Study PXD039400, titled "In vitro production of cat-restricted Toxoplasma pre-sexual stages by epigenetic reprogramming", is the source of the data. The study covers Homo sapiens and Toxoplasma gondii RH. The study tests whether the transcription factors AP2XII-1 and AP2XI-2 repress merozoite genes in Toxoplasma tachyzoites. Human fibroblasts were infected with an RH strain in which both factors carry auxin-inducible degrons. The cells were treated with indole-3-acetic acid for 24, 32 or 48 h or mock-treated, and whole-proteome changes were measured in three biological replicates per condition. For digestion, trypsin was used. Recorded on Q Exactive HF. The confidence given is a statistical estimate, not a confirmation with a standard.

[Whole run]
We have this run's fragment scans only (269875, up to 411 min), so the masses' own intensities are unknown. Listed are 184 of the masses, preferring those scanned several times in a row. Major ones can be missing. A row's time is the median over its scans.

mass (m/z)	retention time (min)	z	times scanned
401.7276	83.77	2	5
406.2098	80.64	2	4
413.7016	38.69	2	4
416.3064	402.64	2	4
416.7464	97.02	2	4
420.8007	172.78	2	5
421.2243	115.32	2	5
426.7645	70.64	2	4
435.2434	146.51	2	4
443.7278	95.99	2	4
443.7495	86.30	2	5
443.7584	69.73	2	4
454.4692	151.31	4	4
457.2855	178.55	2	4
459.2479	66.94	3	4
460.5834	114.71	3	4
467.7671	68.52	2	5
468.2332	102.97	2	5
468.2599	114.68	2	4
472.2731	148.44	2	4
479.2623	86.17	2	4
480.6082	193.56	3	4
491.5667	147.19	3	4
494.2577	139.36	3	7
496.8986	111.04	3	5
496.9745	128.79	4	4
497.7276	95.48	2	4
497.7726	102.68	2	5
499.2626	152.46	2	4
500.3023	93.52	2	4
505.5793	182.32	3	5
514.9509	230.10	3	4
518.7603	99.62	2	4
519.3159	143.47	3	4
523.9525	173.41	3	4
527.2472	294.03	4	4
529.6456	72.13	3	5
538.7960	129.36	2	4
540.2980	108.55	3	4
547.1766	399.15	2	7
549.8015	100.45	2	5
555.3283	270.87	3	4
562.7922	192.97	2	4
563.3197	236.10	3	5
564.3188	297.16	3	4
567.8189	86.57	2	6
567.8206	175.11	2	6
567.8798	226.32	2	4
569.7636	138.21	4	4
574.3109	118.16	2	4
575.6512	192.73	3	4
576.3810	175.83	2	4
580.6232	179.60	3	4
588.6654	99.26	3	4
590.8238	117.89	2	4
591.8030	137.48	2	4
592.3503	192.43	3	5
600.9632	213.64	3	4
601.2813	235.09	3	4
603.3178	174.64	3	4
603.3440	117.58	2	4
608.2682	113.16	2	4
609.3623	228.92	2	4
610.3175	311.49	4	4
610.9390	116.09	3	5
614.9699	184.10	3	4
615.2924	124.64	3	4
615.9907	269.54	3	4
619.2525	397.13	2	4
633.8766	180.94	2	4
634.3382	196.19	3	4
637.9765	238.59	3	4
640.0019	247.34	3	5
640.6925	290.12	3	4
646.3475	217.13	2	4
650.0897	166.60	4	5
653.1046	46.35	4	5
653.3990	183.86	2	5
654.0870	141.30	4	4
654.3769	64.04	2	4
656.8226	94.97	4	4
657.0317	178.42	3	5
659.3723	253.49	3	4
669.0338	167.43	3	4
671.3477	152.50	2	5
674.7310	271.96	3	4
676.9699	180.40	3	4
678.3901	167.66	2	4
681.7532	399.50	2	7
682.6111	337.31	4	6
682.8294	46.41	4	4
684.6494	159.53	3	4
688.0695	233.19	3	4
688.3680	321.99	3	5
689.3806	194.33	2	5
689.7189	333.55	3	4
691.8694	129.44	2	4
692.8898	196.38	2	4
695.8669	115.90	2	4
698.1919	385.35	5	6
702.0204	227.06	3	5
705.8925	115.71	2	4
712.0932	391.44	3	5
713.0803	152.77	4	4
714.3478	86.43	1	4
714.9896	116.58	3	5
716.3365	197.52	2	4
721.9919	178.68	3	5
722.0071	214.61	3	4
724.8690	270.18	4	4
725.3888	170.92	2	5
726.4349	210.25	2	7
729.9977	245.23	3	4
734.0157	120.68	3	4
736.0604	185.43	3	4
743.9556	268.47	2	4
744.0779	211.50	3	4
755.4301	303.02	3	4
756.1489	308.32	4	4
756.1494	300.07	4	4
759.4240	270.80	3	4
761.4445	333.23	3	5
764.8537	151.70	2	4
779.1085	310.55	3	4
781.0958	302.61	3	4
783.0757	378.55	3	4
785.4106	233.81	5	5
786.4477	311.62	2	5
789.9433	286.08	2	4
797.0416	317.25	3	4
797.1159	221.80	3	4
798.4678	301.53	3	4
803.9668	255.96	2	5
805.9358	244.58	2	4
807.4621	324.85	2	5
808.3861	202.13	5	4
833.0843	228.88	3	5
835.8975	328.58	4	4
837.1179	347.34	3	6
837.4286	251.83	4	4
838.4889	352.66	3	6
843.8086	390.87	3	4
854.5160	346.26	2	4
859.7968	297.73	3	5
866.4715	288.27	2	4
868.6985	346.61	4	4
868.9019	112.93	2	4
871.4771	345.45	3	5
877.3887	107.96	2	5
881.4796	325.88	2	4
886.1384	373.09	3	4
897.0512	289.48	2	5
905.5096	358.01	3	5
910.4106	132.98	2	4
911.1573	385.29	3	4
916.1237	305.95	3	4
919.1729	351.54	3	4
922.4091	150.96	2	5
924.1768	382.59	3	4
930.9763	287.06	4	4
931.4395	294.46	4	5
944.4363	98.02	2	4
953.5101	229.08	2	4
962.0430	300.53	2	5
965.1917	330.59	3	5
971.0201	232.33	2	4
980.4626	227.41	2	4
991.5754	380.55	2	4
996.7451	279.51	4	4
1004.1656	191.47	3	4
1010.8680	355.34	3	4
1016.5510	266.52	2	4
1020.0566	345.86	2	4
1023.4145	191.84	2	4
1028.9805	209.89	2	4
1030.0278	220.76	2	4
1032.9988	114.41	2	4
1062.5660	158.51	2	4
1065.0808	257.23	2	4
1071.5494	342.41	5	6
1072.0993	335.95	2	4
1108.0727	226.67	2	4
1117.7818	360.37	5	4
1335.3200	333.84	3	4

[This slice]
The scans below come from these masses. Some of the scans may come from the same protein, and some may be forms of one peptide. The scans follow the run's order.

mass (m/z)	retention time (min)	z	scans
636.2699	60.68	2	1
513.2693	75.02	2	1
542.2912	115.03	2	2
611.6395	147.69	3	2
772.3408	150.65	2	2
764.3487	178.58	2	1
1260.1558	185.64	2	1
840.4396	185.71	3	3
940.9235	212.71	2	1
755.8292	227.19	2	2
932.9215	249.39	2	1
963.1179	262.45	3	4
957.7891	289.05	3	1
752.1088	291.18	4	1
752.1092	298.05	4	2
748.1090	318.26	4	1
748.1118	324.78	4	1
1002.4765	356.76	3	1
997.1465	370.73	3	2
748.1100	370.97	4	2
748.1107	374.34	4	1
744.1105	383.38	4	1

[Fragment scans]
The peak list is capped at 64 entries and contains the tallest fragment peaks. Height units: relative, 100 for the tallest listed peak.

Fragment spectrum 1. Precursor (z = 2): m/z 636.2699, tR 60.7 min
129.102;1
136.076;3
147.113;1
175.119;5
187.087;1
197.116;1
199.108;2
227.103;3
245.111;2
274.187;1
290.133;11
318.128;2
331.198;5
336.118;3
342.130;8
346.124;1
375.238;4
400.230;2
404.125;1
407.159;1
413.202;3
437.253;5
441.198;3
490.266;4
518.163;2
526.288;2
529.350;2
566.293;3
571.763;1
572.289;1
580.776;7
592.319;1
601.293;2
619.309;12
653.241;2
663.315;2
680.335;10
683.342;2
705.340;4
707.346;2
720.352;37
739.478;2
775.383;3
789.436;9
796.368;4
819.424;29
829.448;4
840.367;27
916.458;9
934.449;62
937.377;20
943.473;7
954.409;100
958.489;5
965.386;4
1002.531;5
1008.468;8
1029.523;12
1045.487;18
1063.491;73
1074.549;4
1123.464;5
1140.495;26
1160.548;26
Ions assigned: 175.12 y_1, 274.19 y_2, 437.25 y_3, 566.29 y_4, 680.34 y_5, 840.37 y_6, 954.41 y_7, 1140.50 y_8, 318.13 b_2, 663.32 y_5-17, 937.38 y_7-17, 1123.46 y_8-17, 290.13 a_2, 404.13 int. C[Carbamidomethyl]NE, 407.16 int. NEY, 518.16 int. NC[Carbamidomethyl]NE, 136.08 Y immonium
Peptide: MWNC[Carbamidomethyl]NEYVR - almost certain
From: Cytochrome c oxidase, putative (BN1205_039200, B6KPB2, Toxoplasma gondii)

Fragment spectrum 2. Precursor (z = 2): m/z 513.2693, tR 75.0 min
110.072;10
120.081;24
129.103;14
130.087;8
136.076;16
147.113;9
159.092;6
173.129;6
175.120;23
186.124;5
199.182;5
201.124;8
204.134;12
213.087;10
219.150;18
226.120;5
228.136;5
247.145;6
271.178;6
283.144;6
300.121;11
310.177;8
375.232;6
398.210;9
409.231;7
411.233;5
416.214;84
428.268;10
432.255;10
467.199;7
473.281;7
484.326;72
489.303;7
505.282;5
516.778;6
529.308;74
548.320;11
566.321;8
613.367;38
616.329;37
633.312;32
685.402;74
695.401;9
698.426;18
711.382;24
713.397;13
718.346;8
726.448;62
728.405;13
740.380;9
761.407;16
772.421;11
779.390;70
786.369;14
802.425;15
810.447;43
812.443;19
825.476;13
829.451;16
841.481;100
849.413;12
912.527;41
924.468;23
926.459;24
Ions assigned: 147.11 y_1, 204.13 y_2, 416.21 y_4, 616.33 y_6, 779.39 y_7, 926.46 y_8, 247.15 b_2, 129.10 y_1-18, 130.09 y_1-17, 186.12 y_2-18, 398.21 y_4-18, 219.15 a_2, 120.08 F immonium, 136.08 Y immonium
Peptide: VFYSLPDGK - almost certain
From: Cytochrome c oxidase, putative (BN1205_039200, B6KPB2, Toxoplasma gondii)

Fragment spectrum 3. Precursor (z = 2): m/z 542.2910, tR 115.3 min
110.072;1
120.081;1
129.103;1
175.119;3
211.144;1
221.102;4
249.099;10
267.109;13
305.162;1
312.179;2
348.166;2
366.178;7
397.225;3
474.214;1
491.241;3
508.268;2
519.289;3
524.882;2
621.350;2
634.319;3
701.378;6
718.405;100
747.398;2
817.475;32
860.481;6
Ions assigned: 175.12 y_1, 508.27 y_3, 621.35 y_4, 718.41 y_5, 817.48 y_6, 267.11 b_2, 366.18 b_3, 305.16 y_2-17, 491.24 y_3-17, 701.38 y_5-17, 249.10 b_2-18, 348.17 b_3-18, 211.14 int. PL, 397.23 int. PLW, 110.07 H immonium, 120.08 F immonium
Peptide: EHVPLWFR - almost certain
From: Cytochrome c oxidase, putative (BN1205_039200, B6KPB2, Toxoplasma gondii)

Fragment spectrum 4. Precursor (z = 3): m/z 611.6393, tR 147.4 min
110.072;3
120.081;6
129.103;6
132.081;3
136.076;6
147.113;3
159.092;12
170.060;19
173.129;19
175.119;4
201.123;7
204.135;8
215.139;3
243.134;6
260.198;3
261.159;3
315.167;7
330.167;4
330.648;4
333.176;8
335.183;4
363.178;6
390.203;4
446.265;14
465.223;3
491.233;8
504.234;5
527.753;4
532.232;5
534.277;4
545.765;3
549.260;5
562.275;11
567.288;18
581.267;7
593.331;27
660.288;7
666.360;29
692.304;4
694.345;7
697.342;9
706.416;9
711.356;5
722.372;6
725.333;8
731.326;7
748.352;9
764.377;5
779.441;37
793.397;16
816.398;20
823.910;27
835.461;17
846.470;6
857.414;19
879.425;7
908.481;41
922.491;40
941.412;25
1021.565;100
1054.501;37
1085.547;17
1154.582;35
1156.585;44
Ions assigned: 147.11 y_1, 204.14 y_2, 333.18 y_3, 446.27 y_4, 593.33 y_5, 706.42 y_6, 835.46 y_7, 922.49 y_8, 1085.55 y_9, 1156.59 y_10, 711.36 y_12^2, 823.91 y_15^2, 549.26 b_5, 748.35 b_7, 129.10 y_1-18, 315.17 y_3-18, 534.28 y_9-18^2, 660.29 b_6-17, 330.65 b_6-17^2, 731.33 b_7-17, 330.17 int. SEL, 363.18 int. PAGH, 390.20 int. ELF, 491.23 int. PAGHQ, 562.28 int. PAGHQA, 110.07 H immonium, 120.08 F immonium, 136.08 Y immonium, 159.09 W immonium
Peptide: WPAGHQAYSELFLEGK - almost certain
From: Cytochrome c oxidase, putative (BN1205_039200, B6KPB2, Toxoplasma gondii)

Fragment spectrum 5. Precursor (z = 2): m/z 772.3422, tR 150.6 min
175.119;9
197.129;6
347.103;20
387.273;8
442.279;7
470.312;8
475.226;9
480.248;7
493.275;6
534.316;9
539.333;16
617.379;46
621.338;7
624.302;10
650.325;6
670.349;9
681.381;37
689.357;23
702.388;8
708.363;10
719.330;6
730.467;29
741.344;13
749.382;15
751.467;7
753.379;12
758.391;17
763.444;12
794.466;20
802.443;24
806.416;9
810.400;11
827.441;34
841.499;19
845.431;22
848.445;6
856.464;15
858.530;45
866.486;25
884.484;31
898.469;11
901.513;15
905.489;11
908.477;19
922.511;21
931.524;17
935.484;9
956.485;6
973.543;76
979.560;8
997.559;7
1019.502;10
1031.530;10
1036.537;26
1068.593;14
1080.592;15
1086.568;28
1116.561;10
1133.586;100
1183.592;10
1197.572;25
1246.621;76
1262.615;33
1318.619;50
Ions assigned: 175.12 y_1, 387.27 y_3, 534.32 y_4, 681.38 y_5, 794.47 y_6, 922.51 y_7, 1197.57 y_9, 347.10 b_3, 470.31 y_4-64, 617.38 y_5-64, 730.47 y_6-64, 905.49 y_7-17, 1133.59 y_9-64
Peptide: C[Carbamidomethyl]GEC[Carbamidomethyl]DQIFM[Oxidation]LVR - highly likely
From: Cytochrome c oxidase, putative (BN1205_039200, B6KPB2, Toxoplasma gondii)
Apparently also in the isolation window: KIDGQQTIIAC[Carbamidomethyl]IESHQFQAK (3+, m/z 772.40): 493.28 y_4, 621.34 y_5, 845.43 y_7, 884.48 b_8, 1318.62 y_11

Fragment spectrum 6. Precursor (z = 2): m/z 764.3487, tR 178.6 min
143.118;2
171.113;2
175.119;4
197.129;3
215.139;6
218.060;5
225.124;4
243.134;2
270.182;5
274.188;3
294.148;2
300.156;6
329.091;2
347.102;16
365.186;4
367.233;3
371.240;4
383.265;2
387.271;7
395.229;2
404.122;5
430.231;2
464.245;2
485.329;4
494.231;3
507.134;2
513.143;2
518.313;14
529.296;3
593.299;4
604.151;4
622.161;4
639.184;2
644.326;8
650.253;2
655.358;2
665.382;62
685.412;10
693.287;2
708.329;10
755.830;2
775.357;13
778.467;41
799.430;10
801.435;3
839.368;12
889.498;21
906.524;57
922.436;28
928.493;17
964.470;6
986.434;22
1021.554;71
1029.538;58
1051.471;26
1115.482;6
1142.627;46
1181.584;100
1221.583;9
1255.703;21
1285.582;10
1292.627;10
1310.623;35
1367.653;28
Against scan 5, this peptide measures about 15.99 Da lighter. The peaks in common include scan 5's b_3, y_1 and y_3. Shifted by that mass: that scan's y_5 to 665.38, y_6 to 778.47, y_7 to 906.52, y_9 to 1181.58.
Ions assigned: 175.12 y_1, 274.19 y_2, 387.27 y_3, 518.31 y_4, 665.38 y_5, 778.47 y_6, 906.52 y_7, 1021.55 y_8, 1181.58 y_9, 1310.62 y_10, 1367.65 y_11, 218.06 b_2, 347.10 b_3, 507.13 b_4, 622.16 b_5, 889.50 y_7-17, 329.09 b_3-18, 604.15 b_5-18, 755.83 prec-17^2, 404.12 int. C[Carbamidomethyl]DQ
Peptide: C[Carbamidomethyl]GEC[Carbamidomethyl]DQIFMLVR - highly likely
From: Cytochrome c oxidase, putative (BN1205_039200, B6KPB2, Toxoplasma gondii)
Apparently also in the isolation window: ELGLEFMDVEAM[Oxidation]K (2+, m/z 764.36): 243.13 b_2, 294.15 y_2, 300.16 b_3, 365.19 y_3, 494.23 y_4, 593.30 y_5, 708.33 y_6, 839.37 y_7, 986.43 y_8, 1115.48 y_9, 1285.58 y_11

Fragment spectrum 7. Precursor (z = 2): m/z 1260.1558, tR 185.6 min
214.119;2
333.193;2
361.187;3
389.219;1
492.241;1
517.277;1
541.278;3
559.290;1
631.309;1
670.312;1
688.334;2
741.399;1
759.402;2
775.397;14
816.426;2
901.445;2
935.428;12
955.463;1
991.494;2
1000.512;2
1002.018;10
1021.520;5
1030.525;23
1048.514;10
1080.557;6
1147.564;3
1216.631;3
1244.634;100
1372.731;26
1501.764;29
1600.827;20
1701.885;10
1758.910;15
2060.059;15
Ions assigned: 492.24 y_4, 775.40 y_7, 935.43 y_8, 1048.51 y_9, 1244.63 y_11, 1501.76 y_13, 1600.83 y_14, 1701.89 y_15, 1758.91 y_16, 1002.02 y_18^2, 2060.06 y_19, 1030.53 y_19^2, 214.12 b_3, 361.19 b_4, 517.28 b_6, 1147.56 b_12, 1372.73 b_14, 1021.52 y_19-18^2, 901.45 b_10-18, 1000.51 b_11-18, 333.19 a_4, 389.22 int. AAFV, 631.31 int. PFGTVE
Peptide: AAAFVGPFGTVEKPVLC[Carbamidomethyl]PSVTTDR - almost certain
From: Cytochrome c oxidase, putative (BN1205_039200, B6KPB2, Toxoplasma gondii)

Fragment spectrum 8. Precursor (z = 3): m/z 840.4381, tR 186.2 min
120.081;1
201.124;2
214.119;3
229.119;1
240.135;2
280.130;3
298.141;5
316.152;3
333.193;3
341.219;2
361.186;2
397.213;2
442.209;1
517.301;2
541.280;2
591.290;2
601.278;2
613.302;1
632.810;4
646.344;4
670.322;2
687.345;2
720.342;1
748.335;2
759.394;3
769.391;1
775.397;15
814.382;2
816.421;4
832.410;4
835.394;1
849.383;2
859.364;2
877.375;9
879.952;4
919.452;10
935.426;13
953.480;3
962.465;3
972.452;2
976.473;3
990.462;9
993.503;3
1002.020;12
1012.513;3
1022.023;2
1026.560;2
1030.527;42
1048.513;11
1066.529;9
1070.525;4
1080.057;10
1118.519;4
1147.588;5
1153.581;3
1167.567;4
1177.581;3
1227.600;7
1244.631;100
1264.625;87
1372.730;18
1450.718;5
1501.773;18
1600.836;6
Same neutral mass as scan 7, at another charge. Shared peaks include scan 7's y_7, y_8, y_9, y_11, y_13, y_14, y_18^2 and y_19^2.
Ions assigned: 775.40 y_7, 935.43 y_8, 1048.51 y_9, 1244.63 y_11, 1501.77 y_13, 1600.84 y_14, 879.95 y_16^2, 953.48 y_17^2, 1002.02 y_18^2, 1030.53 y_19^2, 1080.06 y_20^2, 1153.58 y_21^2, 214.12 b_3, 361.19 b_4, 919.45 b_10, 1147.59 b_12, 1372.73 b_14, 1227.60 y_11-17, 993.50 y_18-17^2, 1022.02 y_19-17^2, 333.19 a_4, 201.12 int. TV, 120.08 F immonium
Peptide: AAAFVGPFGTVEKPVLC[Carbamidomethyl]PSVTTDR - almost certain
From: Cytochrome c oxidase, putative (BN1205_039200, B6KPB2, Toxoplasma gondii)
Apparently also in the isolation window: EVSVPTFSWEEIQK (2+, m/z 839.93): 229.12 b_2, 316.15 b_3, 517.30 y_4, 646.34 y_5, 1167.57 y_9, 1264.63 y_10, 1450.72 y_12

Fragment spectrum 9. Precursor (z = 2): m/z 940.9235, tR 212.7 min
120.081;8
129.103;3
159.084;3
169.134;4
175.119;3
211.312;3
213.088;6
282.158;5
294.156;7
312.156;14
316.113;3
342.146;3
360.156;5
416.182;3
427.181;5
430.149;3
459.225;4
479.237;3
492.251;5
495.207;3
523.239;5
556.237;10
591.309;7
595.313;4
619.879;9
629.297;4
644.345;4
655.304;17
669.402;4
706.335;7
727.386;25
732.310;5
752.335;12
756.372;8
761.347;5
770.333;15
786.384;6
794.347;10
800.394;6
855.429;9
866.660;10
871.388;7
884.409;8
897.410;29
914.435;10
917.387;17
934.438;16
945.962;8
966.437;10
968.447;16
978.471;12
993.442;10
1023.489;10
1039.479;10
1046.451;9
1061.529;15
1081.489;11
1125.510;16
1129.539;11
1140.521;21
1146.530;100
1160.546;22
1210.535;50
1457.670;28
Ions assigned: 556.24 y_4, 655.30 y_5, 770.33 y_6, 1210.54 y_10, 761.35 y_13^2, 213.09 b_2, 360.16 b_3, 129.10 y_1-18, 752.34 y_6-18, 1146.53 y_10-64, 342.15 b_3-18, 120.08 F immonium
Peptide: DPFPVDPDVEDVFDM[Oxidation]K - highly likely
From: Cytochrome c oxidase, putative (BN1205_039200, B6KPB2, Toxoplasma gondii)

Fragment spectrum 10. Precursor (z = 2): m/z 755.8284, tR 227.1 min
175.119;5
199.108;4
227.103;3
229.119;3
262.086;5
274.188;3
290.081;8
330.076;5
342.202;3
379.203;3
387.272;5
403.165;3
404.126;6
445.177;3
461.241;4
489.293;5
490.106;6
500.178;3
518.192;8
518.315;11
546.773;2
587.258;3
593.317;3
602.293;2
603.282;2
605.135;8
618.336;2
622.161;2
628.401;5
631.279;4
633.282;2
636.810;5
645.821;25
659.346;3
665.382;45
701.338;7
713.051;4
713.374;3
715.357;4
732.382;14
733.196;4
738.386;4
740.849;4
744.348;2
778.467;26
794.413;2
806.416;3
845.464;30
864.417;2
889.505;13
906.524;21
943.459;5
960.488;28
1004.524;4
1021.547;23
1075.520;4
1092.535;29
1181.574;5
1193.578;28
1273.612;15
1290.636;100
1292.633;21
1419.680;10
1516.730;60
Compared with scan 6, this peptide measures about 17.04 Da lighter. The peaks in common include scan 6's y_2, y_3, y_4, y_5, y_6, y_7, y_8 and y_9. Moved by the same mass: that scan's b_4 to 490.11, b_5 to 605.14.
Ions assigned: 175.12 y_1, 274.19 y_2, 387.27 y_3, 518.32 y_4, 665.38 y_5, 778.47 y_6, 906.52 y_7, 1021.55 y_8, 1181.57 y_9, 330.08 b_3, 490.11 b_4, 605.14 b_5, 733.20 b_6, 889.51 y_7-17, 1004.52 y_8-17, 404.13 int. C[Carbamidomethyl]DQ
Peptide: C[Pyro-carbamidomethyl]GEC[Carbamidomethyl]DQIFMLVR - more likely than not
From: Cytochrome c oxidase, putative (BN1205_039200, B6KPB2, Toxoplasma gondii), if the peptide is right

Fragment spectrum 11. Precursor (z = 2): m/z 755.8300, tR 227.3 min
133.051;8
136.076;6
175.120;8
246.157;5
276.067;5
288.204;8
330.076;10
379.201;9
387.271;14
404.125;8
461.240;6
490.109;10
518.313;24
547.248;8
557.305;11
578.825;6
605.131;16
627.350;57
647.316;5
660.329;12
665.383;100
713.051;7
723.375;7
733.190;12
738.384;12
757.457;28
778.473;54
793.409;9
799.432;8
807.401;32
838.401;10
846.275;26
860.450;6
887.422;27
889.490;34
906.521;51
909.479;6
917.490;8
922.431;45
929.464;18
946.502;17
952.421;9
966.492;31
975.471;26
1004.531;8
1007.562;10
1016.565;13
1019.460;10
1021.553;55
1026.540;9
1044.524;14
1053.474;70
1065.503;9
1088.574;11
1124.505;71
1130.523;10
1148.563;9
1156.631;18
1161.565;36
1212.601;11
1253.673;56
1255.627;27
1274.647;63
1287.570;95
Compared with scan 6, the neutral mass is about 17.04 Da lighter. Shared peaks include that scan's y_1, y_3, y_4, y_5, y_6, y_7 and y_8. Moved by the same mass: that scan's b_4 to 490.11, b_5 to 605.13.
Ions assigned: 175.12 y_1, 387.27 y_3, 518.31 y_4, 665.38 y_5, 778.47 y_6, 906.52 y_7, 1021.55 y_8, 330.08 b_3, 490.11 b_4, 605.13 b_5, 733.19 b_6, 846.28 b_7, 889.49 y_7-17, 1004.53 y_8-17, 404.13 int. C[Carbamidomethyl]DQ
Peptide: C[Pyro-carbamidomethyl]GEC[Carbamidomethyl]DQIFMLVR - more likely than not
From: Cytochrome c oxidase, putative (BN1205_039200, B6KPB2, Toxoplasma gondii), if the peptide is right

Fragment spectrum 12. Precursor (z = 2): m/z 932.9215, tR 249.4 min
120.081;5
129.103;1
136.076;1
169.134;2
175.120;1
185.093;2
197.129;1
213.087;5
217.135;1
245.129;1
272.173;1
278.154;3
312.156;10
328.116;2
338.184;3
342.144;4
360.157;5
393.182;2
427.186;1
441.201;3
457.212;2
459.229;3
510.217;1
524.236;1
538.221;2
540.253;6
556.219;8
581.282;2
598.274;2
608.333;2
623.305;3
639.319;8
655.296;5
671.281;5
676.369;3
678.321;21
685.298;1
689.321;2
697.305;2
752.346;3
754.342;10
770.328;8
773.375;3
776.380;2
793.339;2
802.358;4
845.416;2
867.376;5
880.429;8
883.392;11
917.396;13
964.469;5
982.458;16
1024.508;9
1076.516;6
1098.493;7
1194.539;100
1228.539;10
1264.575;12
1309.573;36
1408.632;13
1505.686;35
Compared with scan 9, the neutral mass is about 16.00 Da lighter. The peaks in common include scan 9's b_2 and b_3. Moved by the same mass: that scan's y_6 to 754.34, y_10 to 1194.54.
Ions assigned: 278.15 y_2, 393.18 y_3, 540.25 y_4, 639.32 y_5, 754.34 y_6, 1194.54 y_10, 1309.57 y_11, 655.30 y_11^2, 1408.63 y_12, 1505.69 y_13, 213.09 b_2, 360.16 b_3, 457.21 b_4, 883.39 b_8, 982.46 b_9, 129.10 y_1-18, 342.14 b_3-18, 185.09 a_2, 169.13 int. PV-28, 197.13 int. PV, 217.14 int. PF-28, 245.13 int. PF, 312.16 int. PVD, 328.12 int. DPD, 427.19 int. VDPD, 441.20 int. PDVE, 459.23 int. FPVD, 524.24 int. PVDPD, 623.31 int. PVDPDV, 120.08 F immonium
Peptide: DPFPVDPDVEDVFDMK - almost certain
From: Cytochrome c oxidase, putative (BN1205_039200, B6KPB2, Toxoplasma gondii)

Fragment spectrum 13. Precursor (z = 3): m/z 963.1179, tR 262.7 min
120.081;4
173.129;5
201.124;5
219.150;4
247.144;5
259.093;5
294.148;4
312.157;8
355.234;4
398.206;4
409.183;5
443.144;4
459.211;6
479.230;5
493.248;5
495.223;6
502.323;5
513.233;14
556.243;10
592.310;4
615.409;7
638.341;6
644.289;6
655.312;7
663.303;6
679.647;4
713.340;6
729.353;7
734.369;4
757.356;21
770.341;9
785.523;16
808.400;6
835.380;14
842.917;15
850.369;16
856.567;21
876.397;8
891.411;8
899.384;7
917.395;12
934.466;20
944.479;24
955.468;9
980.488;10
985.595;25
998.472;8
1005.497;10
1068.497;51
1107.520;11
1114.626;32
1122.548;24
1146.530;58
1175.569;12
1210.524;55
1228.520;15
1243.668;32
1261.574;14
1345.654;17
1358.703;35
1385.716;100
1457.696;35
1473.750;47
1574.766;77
Against scan 9, this peptide measures about 1006.50 Da heavier. Shared peaks include that scan's y_4, y_5, y_6 and y_10.
Ions assigned: 294.15 y_2, 556.24 y_4, 655.31 y_5, 770.34 y_6, 899.38 y_7, 1210.52 y_10, 247.14 b_2, 1122.55 b_10, 835.38 y_7-64, 1146.53 y_10-64, 479.23 b_4-18, 592.31 b_5-18, 219.15 a_2, 120.08 F immonium
Peptide: VFYSLPDGKDPFPVDPDVEDVFDM[Oxidation]K - highly likely
From: Cytochrome c oxidase, putative (BN1205_039200, B6KPB2, Toxoplasma gondii)

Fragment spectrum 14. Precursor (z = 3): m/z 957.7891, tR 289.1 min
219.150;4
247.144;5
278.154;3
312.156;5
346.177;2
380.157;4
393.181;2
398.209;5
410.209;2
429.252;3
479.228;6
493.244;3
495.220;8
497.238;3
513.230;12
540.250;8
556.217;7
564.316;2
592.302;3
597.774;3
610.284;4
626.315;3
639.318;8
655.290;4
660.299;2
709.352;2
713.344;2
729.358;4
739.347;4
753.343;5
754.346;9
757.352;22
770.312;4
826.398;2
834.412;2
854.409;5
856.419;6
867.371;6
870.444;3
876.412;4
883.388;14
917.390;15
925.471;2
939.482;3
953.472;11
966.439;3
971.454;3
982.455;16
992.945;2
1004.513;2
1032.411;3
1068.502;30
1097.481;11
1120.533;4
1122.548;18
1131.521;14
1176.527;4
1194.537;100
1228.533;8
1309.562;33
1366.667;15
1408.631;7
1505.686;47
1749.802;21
Compared with scan 13, this peptide measures about 15.99 Da lighter. Shared peaks include scan 13's b_2 and b_10. Moved by the same mass: scan 13's y_2 to 278.15, y_4 to 540.25, y_5 to 639.32, y_6 to 754.35, y_7 to 883.39.
Ions assigned: 278.15 y_2, 393.18 y_3, 540.25 y_4, 639.32 y_5, 754.35 y_6, 883.39 y_7, 982.46 y_8, 1097.48 y_9, 1194.54 y_10, 597.77 y_10^2, 1309.56 y_11, 655.29 y_11^2, 1408.63 y_12, 1505.69 y_13, 753.34 y_13^2, 1749.80 y_15, 1131.52 y_20^2, 247.14 b_2, 410.21 b_3, 497.24 b_4, 1122.55 b_10, 1366.67 b_12, 1176.53 y_10-18, 479.23 b_4-18, 219.15 a_2, 312.16 int. PVD, 513.23 int. PDGKD, 610.28 int. PDGKDP
Peptide: VFYSLPDGKDPFPVDPDVEDVFDMK - almost certain
From: Cytochrome c oxidase, putative (BN1205_039200, B6KPB2, Toxoplasma gondii)

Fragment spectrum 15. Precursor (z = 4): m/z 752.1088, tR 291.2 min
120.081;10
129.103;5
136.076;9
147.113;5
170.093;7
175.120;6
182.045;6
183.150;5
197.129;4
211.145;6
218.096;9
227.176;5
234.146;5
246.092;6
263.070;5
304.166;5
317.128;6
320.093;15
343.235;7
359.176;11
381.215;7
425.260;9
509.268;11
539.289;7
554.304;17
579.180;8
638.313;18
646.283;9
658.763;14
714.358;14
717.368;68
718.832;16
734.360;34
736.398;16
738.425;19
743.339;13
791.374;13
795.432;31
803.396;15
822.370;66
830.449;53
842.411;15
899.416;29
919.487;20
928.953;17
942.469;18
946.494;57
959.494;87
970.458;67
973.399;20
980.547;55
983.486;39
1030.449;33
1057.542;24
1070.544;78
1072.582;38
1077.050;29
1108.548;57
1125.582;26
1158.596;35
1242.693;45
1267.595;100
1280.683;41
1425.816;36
Ions assigned: 175.12 y_1, 425.26 y_3, 554.30 y_4, 717.37 y_5, 830.45 y_6, 959.49 y_7, 1072.58 y_8, 1242.69 y_10, 263.07 b_2, 320.09 b_3, 579.18 b_5, 942.47 y_7-17, 736.40 y_12-17^2, 317.13 int. GMQ, 136.08 Y immonium
Peptide: DM[Oxidation]GMQIVTEETEHM[Oxidation]VGLLELYEHLR - more likely than not or DM[Oxidation]GM[Oxidation]QIVTEETEHMVGLLELYEHLR - less likely
Positional isomers that this scan does not fully resolve.
From: Cytochrome c oxidase, putative (BN1205_039200, B6KPB2, Toxoplasma gondii)

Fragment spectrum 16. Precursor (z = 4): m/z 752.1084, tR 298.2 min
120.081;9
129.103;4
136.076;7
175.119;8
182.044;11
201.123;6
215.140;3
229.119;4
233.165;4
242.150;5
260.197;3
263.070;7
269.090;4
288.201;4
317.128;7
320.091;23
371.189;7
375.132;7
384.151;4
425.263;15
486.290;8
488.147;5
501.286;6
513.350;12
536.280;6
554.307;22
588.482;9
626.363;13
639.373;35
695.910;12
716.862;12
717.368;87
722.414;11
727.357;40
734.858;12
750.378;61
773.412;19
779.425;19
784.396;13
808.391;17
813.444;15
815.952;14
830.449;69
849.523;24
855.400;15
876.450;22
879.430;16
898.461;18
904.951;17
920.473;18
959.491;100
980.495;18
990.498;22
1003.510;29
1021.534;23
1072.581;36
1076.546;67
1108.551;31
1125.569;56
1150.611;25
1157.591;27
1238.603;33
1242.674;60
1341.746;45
Ions assigned: 175.12 y_1, 288.20 y_2, 425.26 y_3, 554.31 y_4, 717.37 y_5, 830.45 y_6, 959.49 y_7, 1072.58 y_8, 1242.67 y_10, 1341.75 y_11, 920.47 y_15^2, 263.07 b_2, 320.09 b_3, 136.08 Y immonium
Peptide: DM[Oxidation]GM[Oxidation]QIVTEETEHMVGLLELYEHLR - highly likely or DM[Oxidation]GMQIVTEETEHM[Oxidation]VGLLELYEHLR - less likely
Positional isomers that this scan does not fully resolve.
From: Cytochrome c oxidase, putative (BN1205_039200, B6KPB2, Toxoplasma gondii)

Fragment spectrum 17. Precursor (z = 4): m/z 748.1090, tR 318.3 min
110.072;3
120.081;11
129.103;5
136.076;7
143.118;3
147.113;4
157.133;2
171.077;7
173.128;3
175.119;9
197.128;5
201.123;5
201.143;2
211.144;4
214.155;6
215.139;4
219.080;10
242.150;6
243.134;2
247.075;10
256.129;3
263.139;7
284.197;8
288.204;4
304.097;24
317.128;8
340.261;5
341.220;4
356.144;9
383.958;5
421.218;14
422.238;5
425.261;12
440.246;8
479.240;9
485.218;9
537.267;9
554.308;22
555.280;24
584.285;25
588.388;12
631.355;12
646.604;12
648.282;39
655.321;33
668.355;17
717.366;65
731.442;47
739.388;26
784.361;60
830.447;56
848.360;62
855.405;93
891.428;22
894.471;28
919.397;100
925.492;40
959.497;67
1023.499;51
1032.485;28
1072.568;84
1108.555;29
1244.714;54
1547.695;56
Against scan 16, the neutral mass is about 16.00 Da lighter. Recurring here: scan 16's y_1, y_2, y_3, y_4, y_5, y_6, y_7 and y_8. Shifted by that mass: scan 16's b_2 to 247.08, b_3 to 304.10.
Ions assigned: 175.12 y_1, 288.20 y_2, 425.26 y_3, 554.31 y_4, 717.37 y_5, 830.45 y_6, 959.50 y_7, 1072.57 y_8, 247.08 b_2, 304.10 b_3, 219.08 a_2, 284.20 int. GLL, 317.13 int. GMQ, 341.22 int. QIV, 110.07 H immonium, 136.08 Y immonium
Peptide: DMGMQIVTEETEHM[Oxidation]VGLLELYEHLR - more likely than not or DMGM[Oxidation]QIVTEETEHMVGLLELYEHLR - less likely
Positional isomers that this scan does not fully resolve.
From: Cytochrome c oxidase, putative (BN1205_039200, B6KPB2, Toxoplasma gondii)

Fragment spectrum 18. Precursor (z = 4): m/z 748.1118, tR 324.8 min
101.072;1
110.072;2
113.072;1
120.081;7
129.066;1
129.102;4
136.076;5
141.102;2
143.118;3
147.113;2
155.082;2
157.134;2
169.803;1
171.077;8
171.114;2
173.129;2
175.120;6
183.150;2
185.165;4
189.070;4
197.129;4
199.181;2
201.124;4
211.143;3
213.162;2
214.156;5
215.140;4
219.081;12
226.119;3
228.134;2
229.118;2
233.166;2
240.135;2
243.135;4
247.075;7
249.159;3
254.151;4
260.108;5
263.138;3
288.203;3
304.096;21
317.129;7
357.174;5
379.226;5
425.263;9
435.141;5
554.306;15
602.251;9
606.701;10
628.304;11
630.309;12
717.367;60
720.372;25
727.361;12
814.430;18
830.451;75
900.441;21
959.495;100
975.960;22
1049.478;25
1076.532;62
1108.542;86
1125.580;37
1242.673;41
Relative to scan 16, this peptide measures about 15.99 Da lighter. Shared peaks include scan 16's y_1, y_2, y_3, y_4, y_5, y_6, y_7 and y_10. Shifted by that mass: that scan's b_3 to 304.10.
Ions assigned: 175.12 y_1, 288.20 y_2, 425.26 y_3, 554.31 y_4, 717.37 y_5, 830.45 y_6, 959.50 y_7, 1242.67 y_10, 247.08 b_2, 304.10 b_3, 435.14 b_4, 219.08 a_2, 143.12 int. GL-28, 171.11 int. GL, 173.13 int. VT-28, 185.17 int. IV-28, 189.07 int. MG, 201.12 int. VT, 213.16 int. IV, 215.14 int. LE-28, 243.14 int. LE, 260.11 int. MQ, 317.13 int. GMQ, 101.07 Q immonium, 110.07 H immonium, 136.08 Y immonium
Peptide: DMGMQIVTEETEHM[Oxidation]VGLLELYEHLR - more likely than not or DMGM[Oxidation]QIVTEETEHMVGLLELYEHLR - less likely
Positional isomers that this scan does not fully resolve.
From: Cytochrome c oxidase, putative (BN1205_039200, B6KPB2, Toxoplasma gondii)

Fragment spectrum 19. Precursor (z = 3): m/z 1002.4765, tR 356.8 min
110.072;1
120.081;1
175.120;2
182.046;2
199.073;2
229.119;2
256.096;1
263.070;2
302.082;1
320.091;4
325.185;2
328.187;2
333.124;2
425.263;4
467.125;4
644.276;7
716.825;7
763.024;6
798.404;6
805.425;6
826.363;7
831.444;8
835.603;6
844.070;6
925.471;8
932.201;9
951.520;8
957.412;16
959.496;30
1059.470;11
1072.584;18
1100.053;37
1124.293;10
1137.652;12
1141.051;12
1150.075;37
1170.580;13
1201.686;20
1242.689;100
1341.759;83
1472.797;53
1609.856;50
Same neutral mass as scan 16, in a different charge state, but 59 min later. Shared peaks include scan 16's b_2, b_3, y_1, y_3, y_7, y_8, y_10 and y_11.
Ions assigned: 175.12 y_1, 425.26 y_3, 959.50 y_7, 1072.58 y_8, 1242.69 y_10, 1341.76 y_11, 1472.80 y_12, 1609.86 y_13, 805.43 y_13^2, 1100.05 y_18^2, 263.07 b_2, 320.09 b_3, 467.13 b_4, 199.07 b_2-64, 302.08 b_3-18, 644.28 b_6-64, 333.12 int. GM[Oxidation]Q, 110.07 H immonium
Peptide: DM[Oxidation]GM[Oxidation]QIVTEETEHMVGLLELYEHLR - almost certain
From: Cytochrome c oxidase, putative (BN1205_039200, B6KPB2, Toxoplasma gondii)

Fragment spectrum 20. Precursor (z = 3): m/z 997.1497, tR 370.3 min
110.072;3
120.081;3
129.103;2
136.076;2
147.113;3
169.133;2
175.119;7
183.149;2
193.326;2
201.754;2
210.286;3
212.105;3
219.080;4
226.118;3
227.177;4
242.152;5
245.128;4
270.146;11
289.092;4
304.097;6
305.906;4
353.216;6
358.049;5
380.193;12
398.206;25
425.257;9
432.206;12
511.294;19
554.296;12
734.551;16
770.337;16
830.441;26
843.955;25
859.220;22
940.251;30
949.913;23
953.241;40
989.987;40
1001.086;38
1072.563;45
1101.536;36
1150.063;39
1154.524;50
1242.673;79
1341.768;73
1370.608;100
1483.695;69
Compared with scan 16, the neutral mass is about 15.98 Da lighter. The peaks in common include scan 16's y_1, y_3, y_4, y_6, y_8, y_10 and y_11.
Ions assigned: 175.12 y_1, 425.26 y_3, 554.30 y_4, 830.44 y_6, 1072.56 y_8, 1242.67 y_10, 1341.77 y_11, 304.10 b_3, 219.08 a_2, 110.07 H immonium, 136.08 Y immonium
Peptide: DMGM[Oxidation]QIVTEETEHMVGLLELYEHLR - about even or DMGMQIVTEETEHM[Oxidation]VGLLELYEHLR - less likely or DM[Oxidation]GMQIVTEETEHMVGLLELYEHLR - less likely
Positional isomers that this scan does not fully resolve.
From: Cytochrome c oxidase, putative (BN1205_039200, B6KPB2, Toxoplasma gondii)

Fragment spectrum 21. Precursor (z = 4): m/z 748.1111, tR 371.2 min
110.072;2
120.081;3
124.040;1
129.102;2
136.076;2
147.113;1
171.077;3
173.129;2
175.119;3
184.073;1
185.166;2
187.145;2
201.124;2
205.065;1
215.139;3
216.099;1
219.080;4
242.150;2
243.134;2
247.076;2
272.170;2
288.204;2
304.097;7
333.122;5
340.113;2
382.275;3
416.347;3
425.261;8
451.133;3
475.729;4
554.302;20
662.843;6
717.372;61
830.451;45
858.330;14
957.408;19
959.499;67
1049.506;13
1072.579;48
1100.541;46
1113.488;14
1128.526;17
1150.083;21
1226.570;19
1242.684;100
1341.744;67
Relative to scan 16, this peptide measures about 15.99 Da lighter. Recurring here: that scan's y_3, y_4, y_5, y_6, y_7, y_8, y_10 and y_11. Shifted by that mass: that scan's b_2 to 247.08, b_3 to 304.10.
Ions assigned: 175.12 y_1, 288.20 y_2, 425.26 y_3, 554.30 y_4, 717.37 y_5, 830.45 y_6, 959.50 y_7, 1072.58 y_8, 1242.68 y_10, 1341.74 y_11, 1049.51 y_17^2, 247.08 b_2, 304.10 b_3, 451.13 b_4, 1128.53 b_20-17^2, 219.08 a_2, 173.13 int. VT-28, 201.12 int. VT, 205.07 int. GM[Oxidation], 215.14 int. LE-28, 242.15 int. QI, 243.13 int. LE, 333.12 int. GM[Oxidation]Q, 110.07 H immonium, 136.08 Y immonium
Peptide: DMGM[Oxidation]QIVTEETEHMVGLLELYEHLR - highly likely
From: Cytochrome c oxidase, putative (BN1205_039200, B6KPB2, Toxoplasma gondii)

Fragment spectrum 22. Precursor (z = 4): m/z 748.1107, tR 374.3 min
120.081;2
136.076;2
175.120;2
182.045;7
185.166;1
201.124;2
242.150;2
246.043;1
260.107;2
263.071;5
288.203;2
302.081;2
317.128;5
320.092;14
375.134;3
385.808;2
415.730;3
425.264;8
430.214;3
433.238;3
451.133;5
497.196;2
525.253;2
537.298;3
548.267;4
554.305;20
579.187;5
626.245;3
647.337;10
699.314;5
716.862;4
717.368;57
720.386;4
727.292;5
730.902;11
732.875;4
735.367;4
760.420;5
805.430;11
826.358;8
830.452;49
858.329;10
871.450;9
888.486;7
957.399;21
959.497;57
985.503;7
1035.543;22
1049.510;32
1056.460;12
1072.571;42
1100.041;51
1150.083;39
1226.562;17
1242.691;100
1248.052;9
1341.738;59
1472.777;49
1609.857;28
The same precursor as scan 21, but 3 min later. A modification may sit on another residue here, which would move the fragments between the two sites. The peaks in common include that scan's y_4, y_5, y_6, y_7, y_8, y_10, y_11 and y_17^2.
Ions assigned: 175.12 y_1, 288.20 y_2, 425.26 y_3, 554.31 y_4, 717.37 y_5, 830.45 y_6, 415.73 y_6^2, 959.50 y_7, 1072.57 y_8, 1242.69 y_10, 1341.74 y_11, 1472.78 y_12, 1609.86 y_13, 805.43 y_13^2, 537.30 y_13^3, 1049.51 y_17^2, 1100.04 y_18^2, 263.07 b_2, 320.09 b_3, 451.13 b_4, 579.19 b_5, 302.08 b_3-18, 201.12 int. VT, 242.15 int. QI, 260.11 int. MQ, 317.13 int. GMQ, 430.21 int. GMQI, 497.20 int. ETEH, 136.08 Y immonium
Peptide: DM[Oxidation]GMQIVTEETEHMVGLLELYEHLR - almost certain
From: Cytochrome c oxidase, putative (BN1205_039200, B6KPB2, Toxoplasma gondii)

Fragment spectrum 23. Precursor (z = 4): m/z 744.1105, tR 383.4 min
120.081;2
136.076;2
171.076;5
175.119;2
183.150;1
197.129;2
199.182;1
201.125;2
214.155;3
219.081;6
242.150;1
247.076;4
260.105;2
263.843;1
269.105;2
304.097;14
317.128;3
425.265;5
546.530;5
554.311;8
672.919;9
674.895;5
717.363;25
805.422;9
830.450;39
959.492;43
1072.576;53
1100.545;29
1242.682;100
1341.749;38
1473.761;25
Relative to scan 22, this peptide measures about 16.00 Da lighter. Shared peaks include scan 22's y_4, y_5, y_6, y_7, y_8, y_10, y_11 and y_13^2. Moved by the same mass: that scan's b_2 to 247.08, b_3 to 304.10.
Ions assigned: 175.12 y_1, 425.27 y_3, 554.31 y_4, 717.36 y_5, 830.45 y_6, 959.49 y_7, 1072.58 y_8, 1242.68 y_10, 1341.75 y_11, 805.42 y_13^2, 247.08 b_2, 304.10 b_3, 219.08 a_2, 201.13 int. VT, 214.16 int. QI-28, 242.15 int. QI, 260.11 int. MQ, 269.11 int. HM, 317.13 int. GMQ, 136.08 Y immonium
Peptide: DMGMQIVTEETEHMVGLLELYEHLR - almost certain
From: Cytochrome c oxidase, putative (BN1205_039200, B6KPB2, Toxoplasma gondii)

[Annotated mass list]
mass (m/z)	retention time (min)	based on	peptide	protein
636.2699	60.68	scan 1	MWNC[Carbamidomethyl]NEYVR	Cytochrome c oxidase, putative (B6KPB2)
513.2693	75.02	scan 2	VFYSLPDGK	Cytochrome c oxidase, putative (B6KPB2)
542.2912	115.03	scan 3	EHVPLWFR	Cytochrome c oxidase, putative (B6KPB2)
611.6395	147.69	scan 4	WPAGHQAYSELFLEGK	Cytochrome c oxidase, putative (B6KPB2)
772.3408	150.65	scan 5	C[Carbamidomethyl]GEC[Carbamidomethyl]DQIFM[Oxidation]LVR	Cytochrome c oxidase, putative (B6KPB2)
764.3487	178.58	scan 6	C[Carbamidomethyl]GEC[Carbamidomethyl]DQIFMLVR	Cytochrome c oxidase, putative (B6KPB2)
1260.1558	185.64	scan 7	AAAFVGPFGTVEKPVLC[Carbamidomethyl]PSVTTDR	Cytochrome c oxidase, putative (B6KPB2)
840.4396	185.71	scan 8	AAAFVGPFGTVEKPVLC[Carbamidomethyl]PSVTTDR	Cytochrome c oxidase, putative (B6KPB2)
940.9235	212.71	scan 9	DPFPVDPDVEDVFDM[Oxidation]K	Cytochrome c oxidase, putative (B6KPB2)
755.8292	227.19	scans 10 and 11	C[Pyro-carbamidomethyl]GEC[Carbamidomethyl]DQIFMLVR (uncertain)	Cytochrome c oxidase, putative (B6KPB2), if the peptide is right
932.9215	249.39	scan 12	DPFPVDPDVEDVFDMK	Cytochrome c oxidase, putative (B6KPB2)
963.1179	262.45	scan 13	VFYSLPDGKDPFPVDPDVEDVFDM[Oxidation]K	Cytochrome c oxidase, putative (B6KPB2)
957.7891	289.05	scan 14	VFYSLPDGKDPFPVDPDVEDVFDMK	Cytochrome c oxidase, putative (B6KPB2)
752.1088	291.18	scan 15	DM[Oxidation]GMQIVTEETEHM[Oxidation]VGLLELYEHLR (site uncertain)	Cytochrome c oxidase, putative (B6KPB2)
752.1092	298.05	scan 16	DM[Oxidation]GM[Oxidation]QIVTEETEHMVGLLELYEHLR (site uncertain)	Cytochrome c oxidase, putative (B6KPB2)
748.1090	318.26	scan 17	DMGMQIVTEETEHM[Oxidation]VGLLELYEHLR (site uncertain)	Cytochrome c oxidase, putative (B6KPB2)
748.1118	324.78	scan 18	DMGMQIVTEETEHM[Oxidation]VGLLELYEHLR (site uncertain)	Cytochrome c oxidase, putative (B6KPB2)
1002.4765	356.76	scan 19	DM[Oxidation]GM[Oxidation]QIVTEETEHMVGLLELYEHLR	Cytochrome c oxidase, putative (B6KPB2)
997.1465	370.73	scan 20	DMGM[Oxidation]QIVTEETEHMVGLLELYEHLR (site uncertain)	Cytochrome c oxidase, putative (B6KPB2)
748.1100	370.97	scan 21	DMGM[Oxidation]QIVTEETEHMVGLLELYEHLR	Cytochrome c oxidase, putative (B6KPB2)
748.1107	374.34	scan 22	DM[Oxidation]GMQIVTEETEHMVGLLELYEHLR	Cytochrome c oxidase, putative (B6KPB2)
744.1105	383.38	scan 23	DMGMQIVTEETEHMVGLLELYEHLR	Cytochrome c oxidase, putative (B6KPB2)

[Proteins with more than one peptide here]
- Scans 1, 2, 3, 4, 5, 6, 7, 8, 9, 12, 13, 14, 15, 16, 17, 18, 19, 20, 21, 22 and 23: 9 peptides of Cytochrome c oxidase, putative (BN1205_039200, B6KPB2, Toxoplasma gondii). These scans cover residues 147-195, 207-214, 223-259 and 267-291 of its 310 residues. Scans 10 and 11 may belong here too.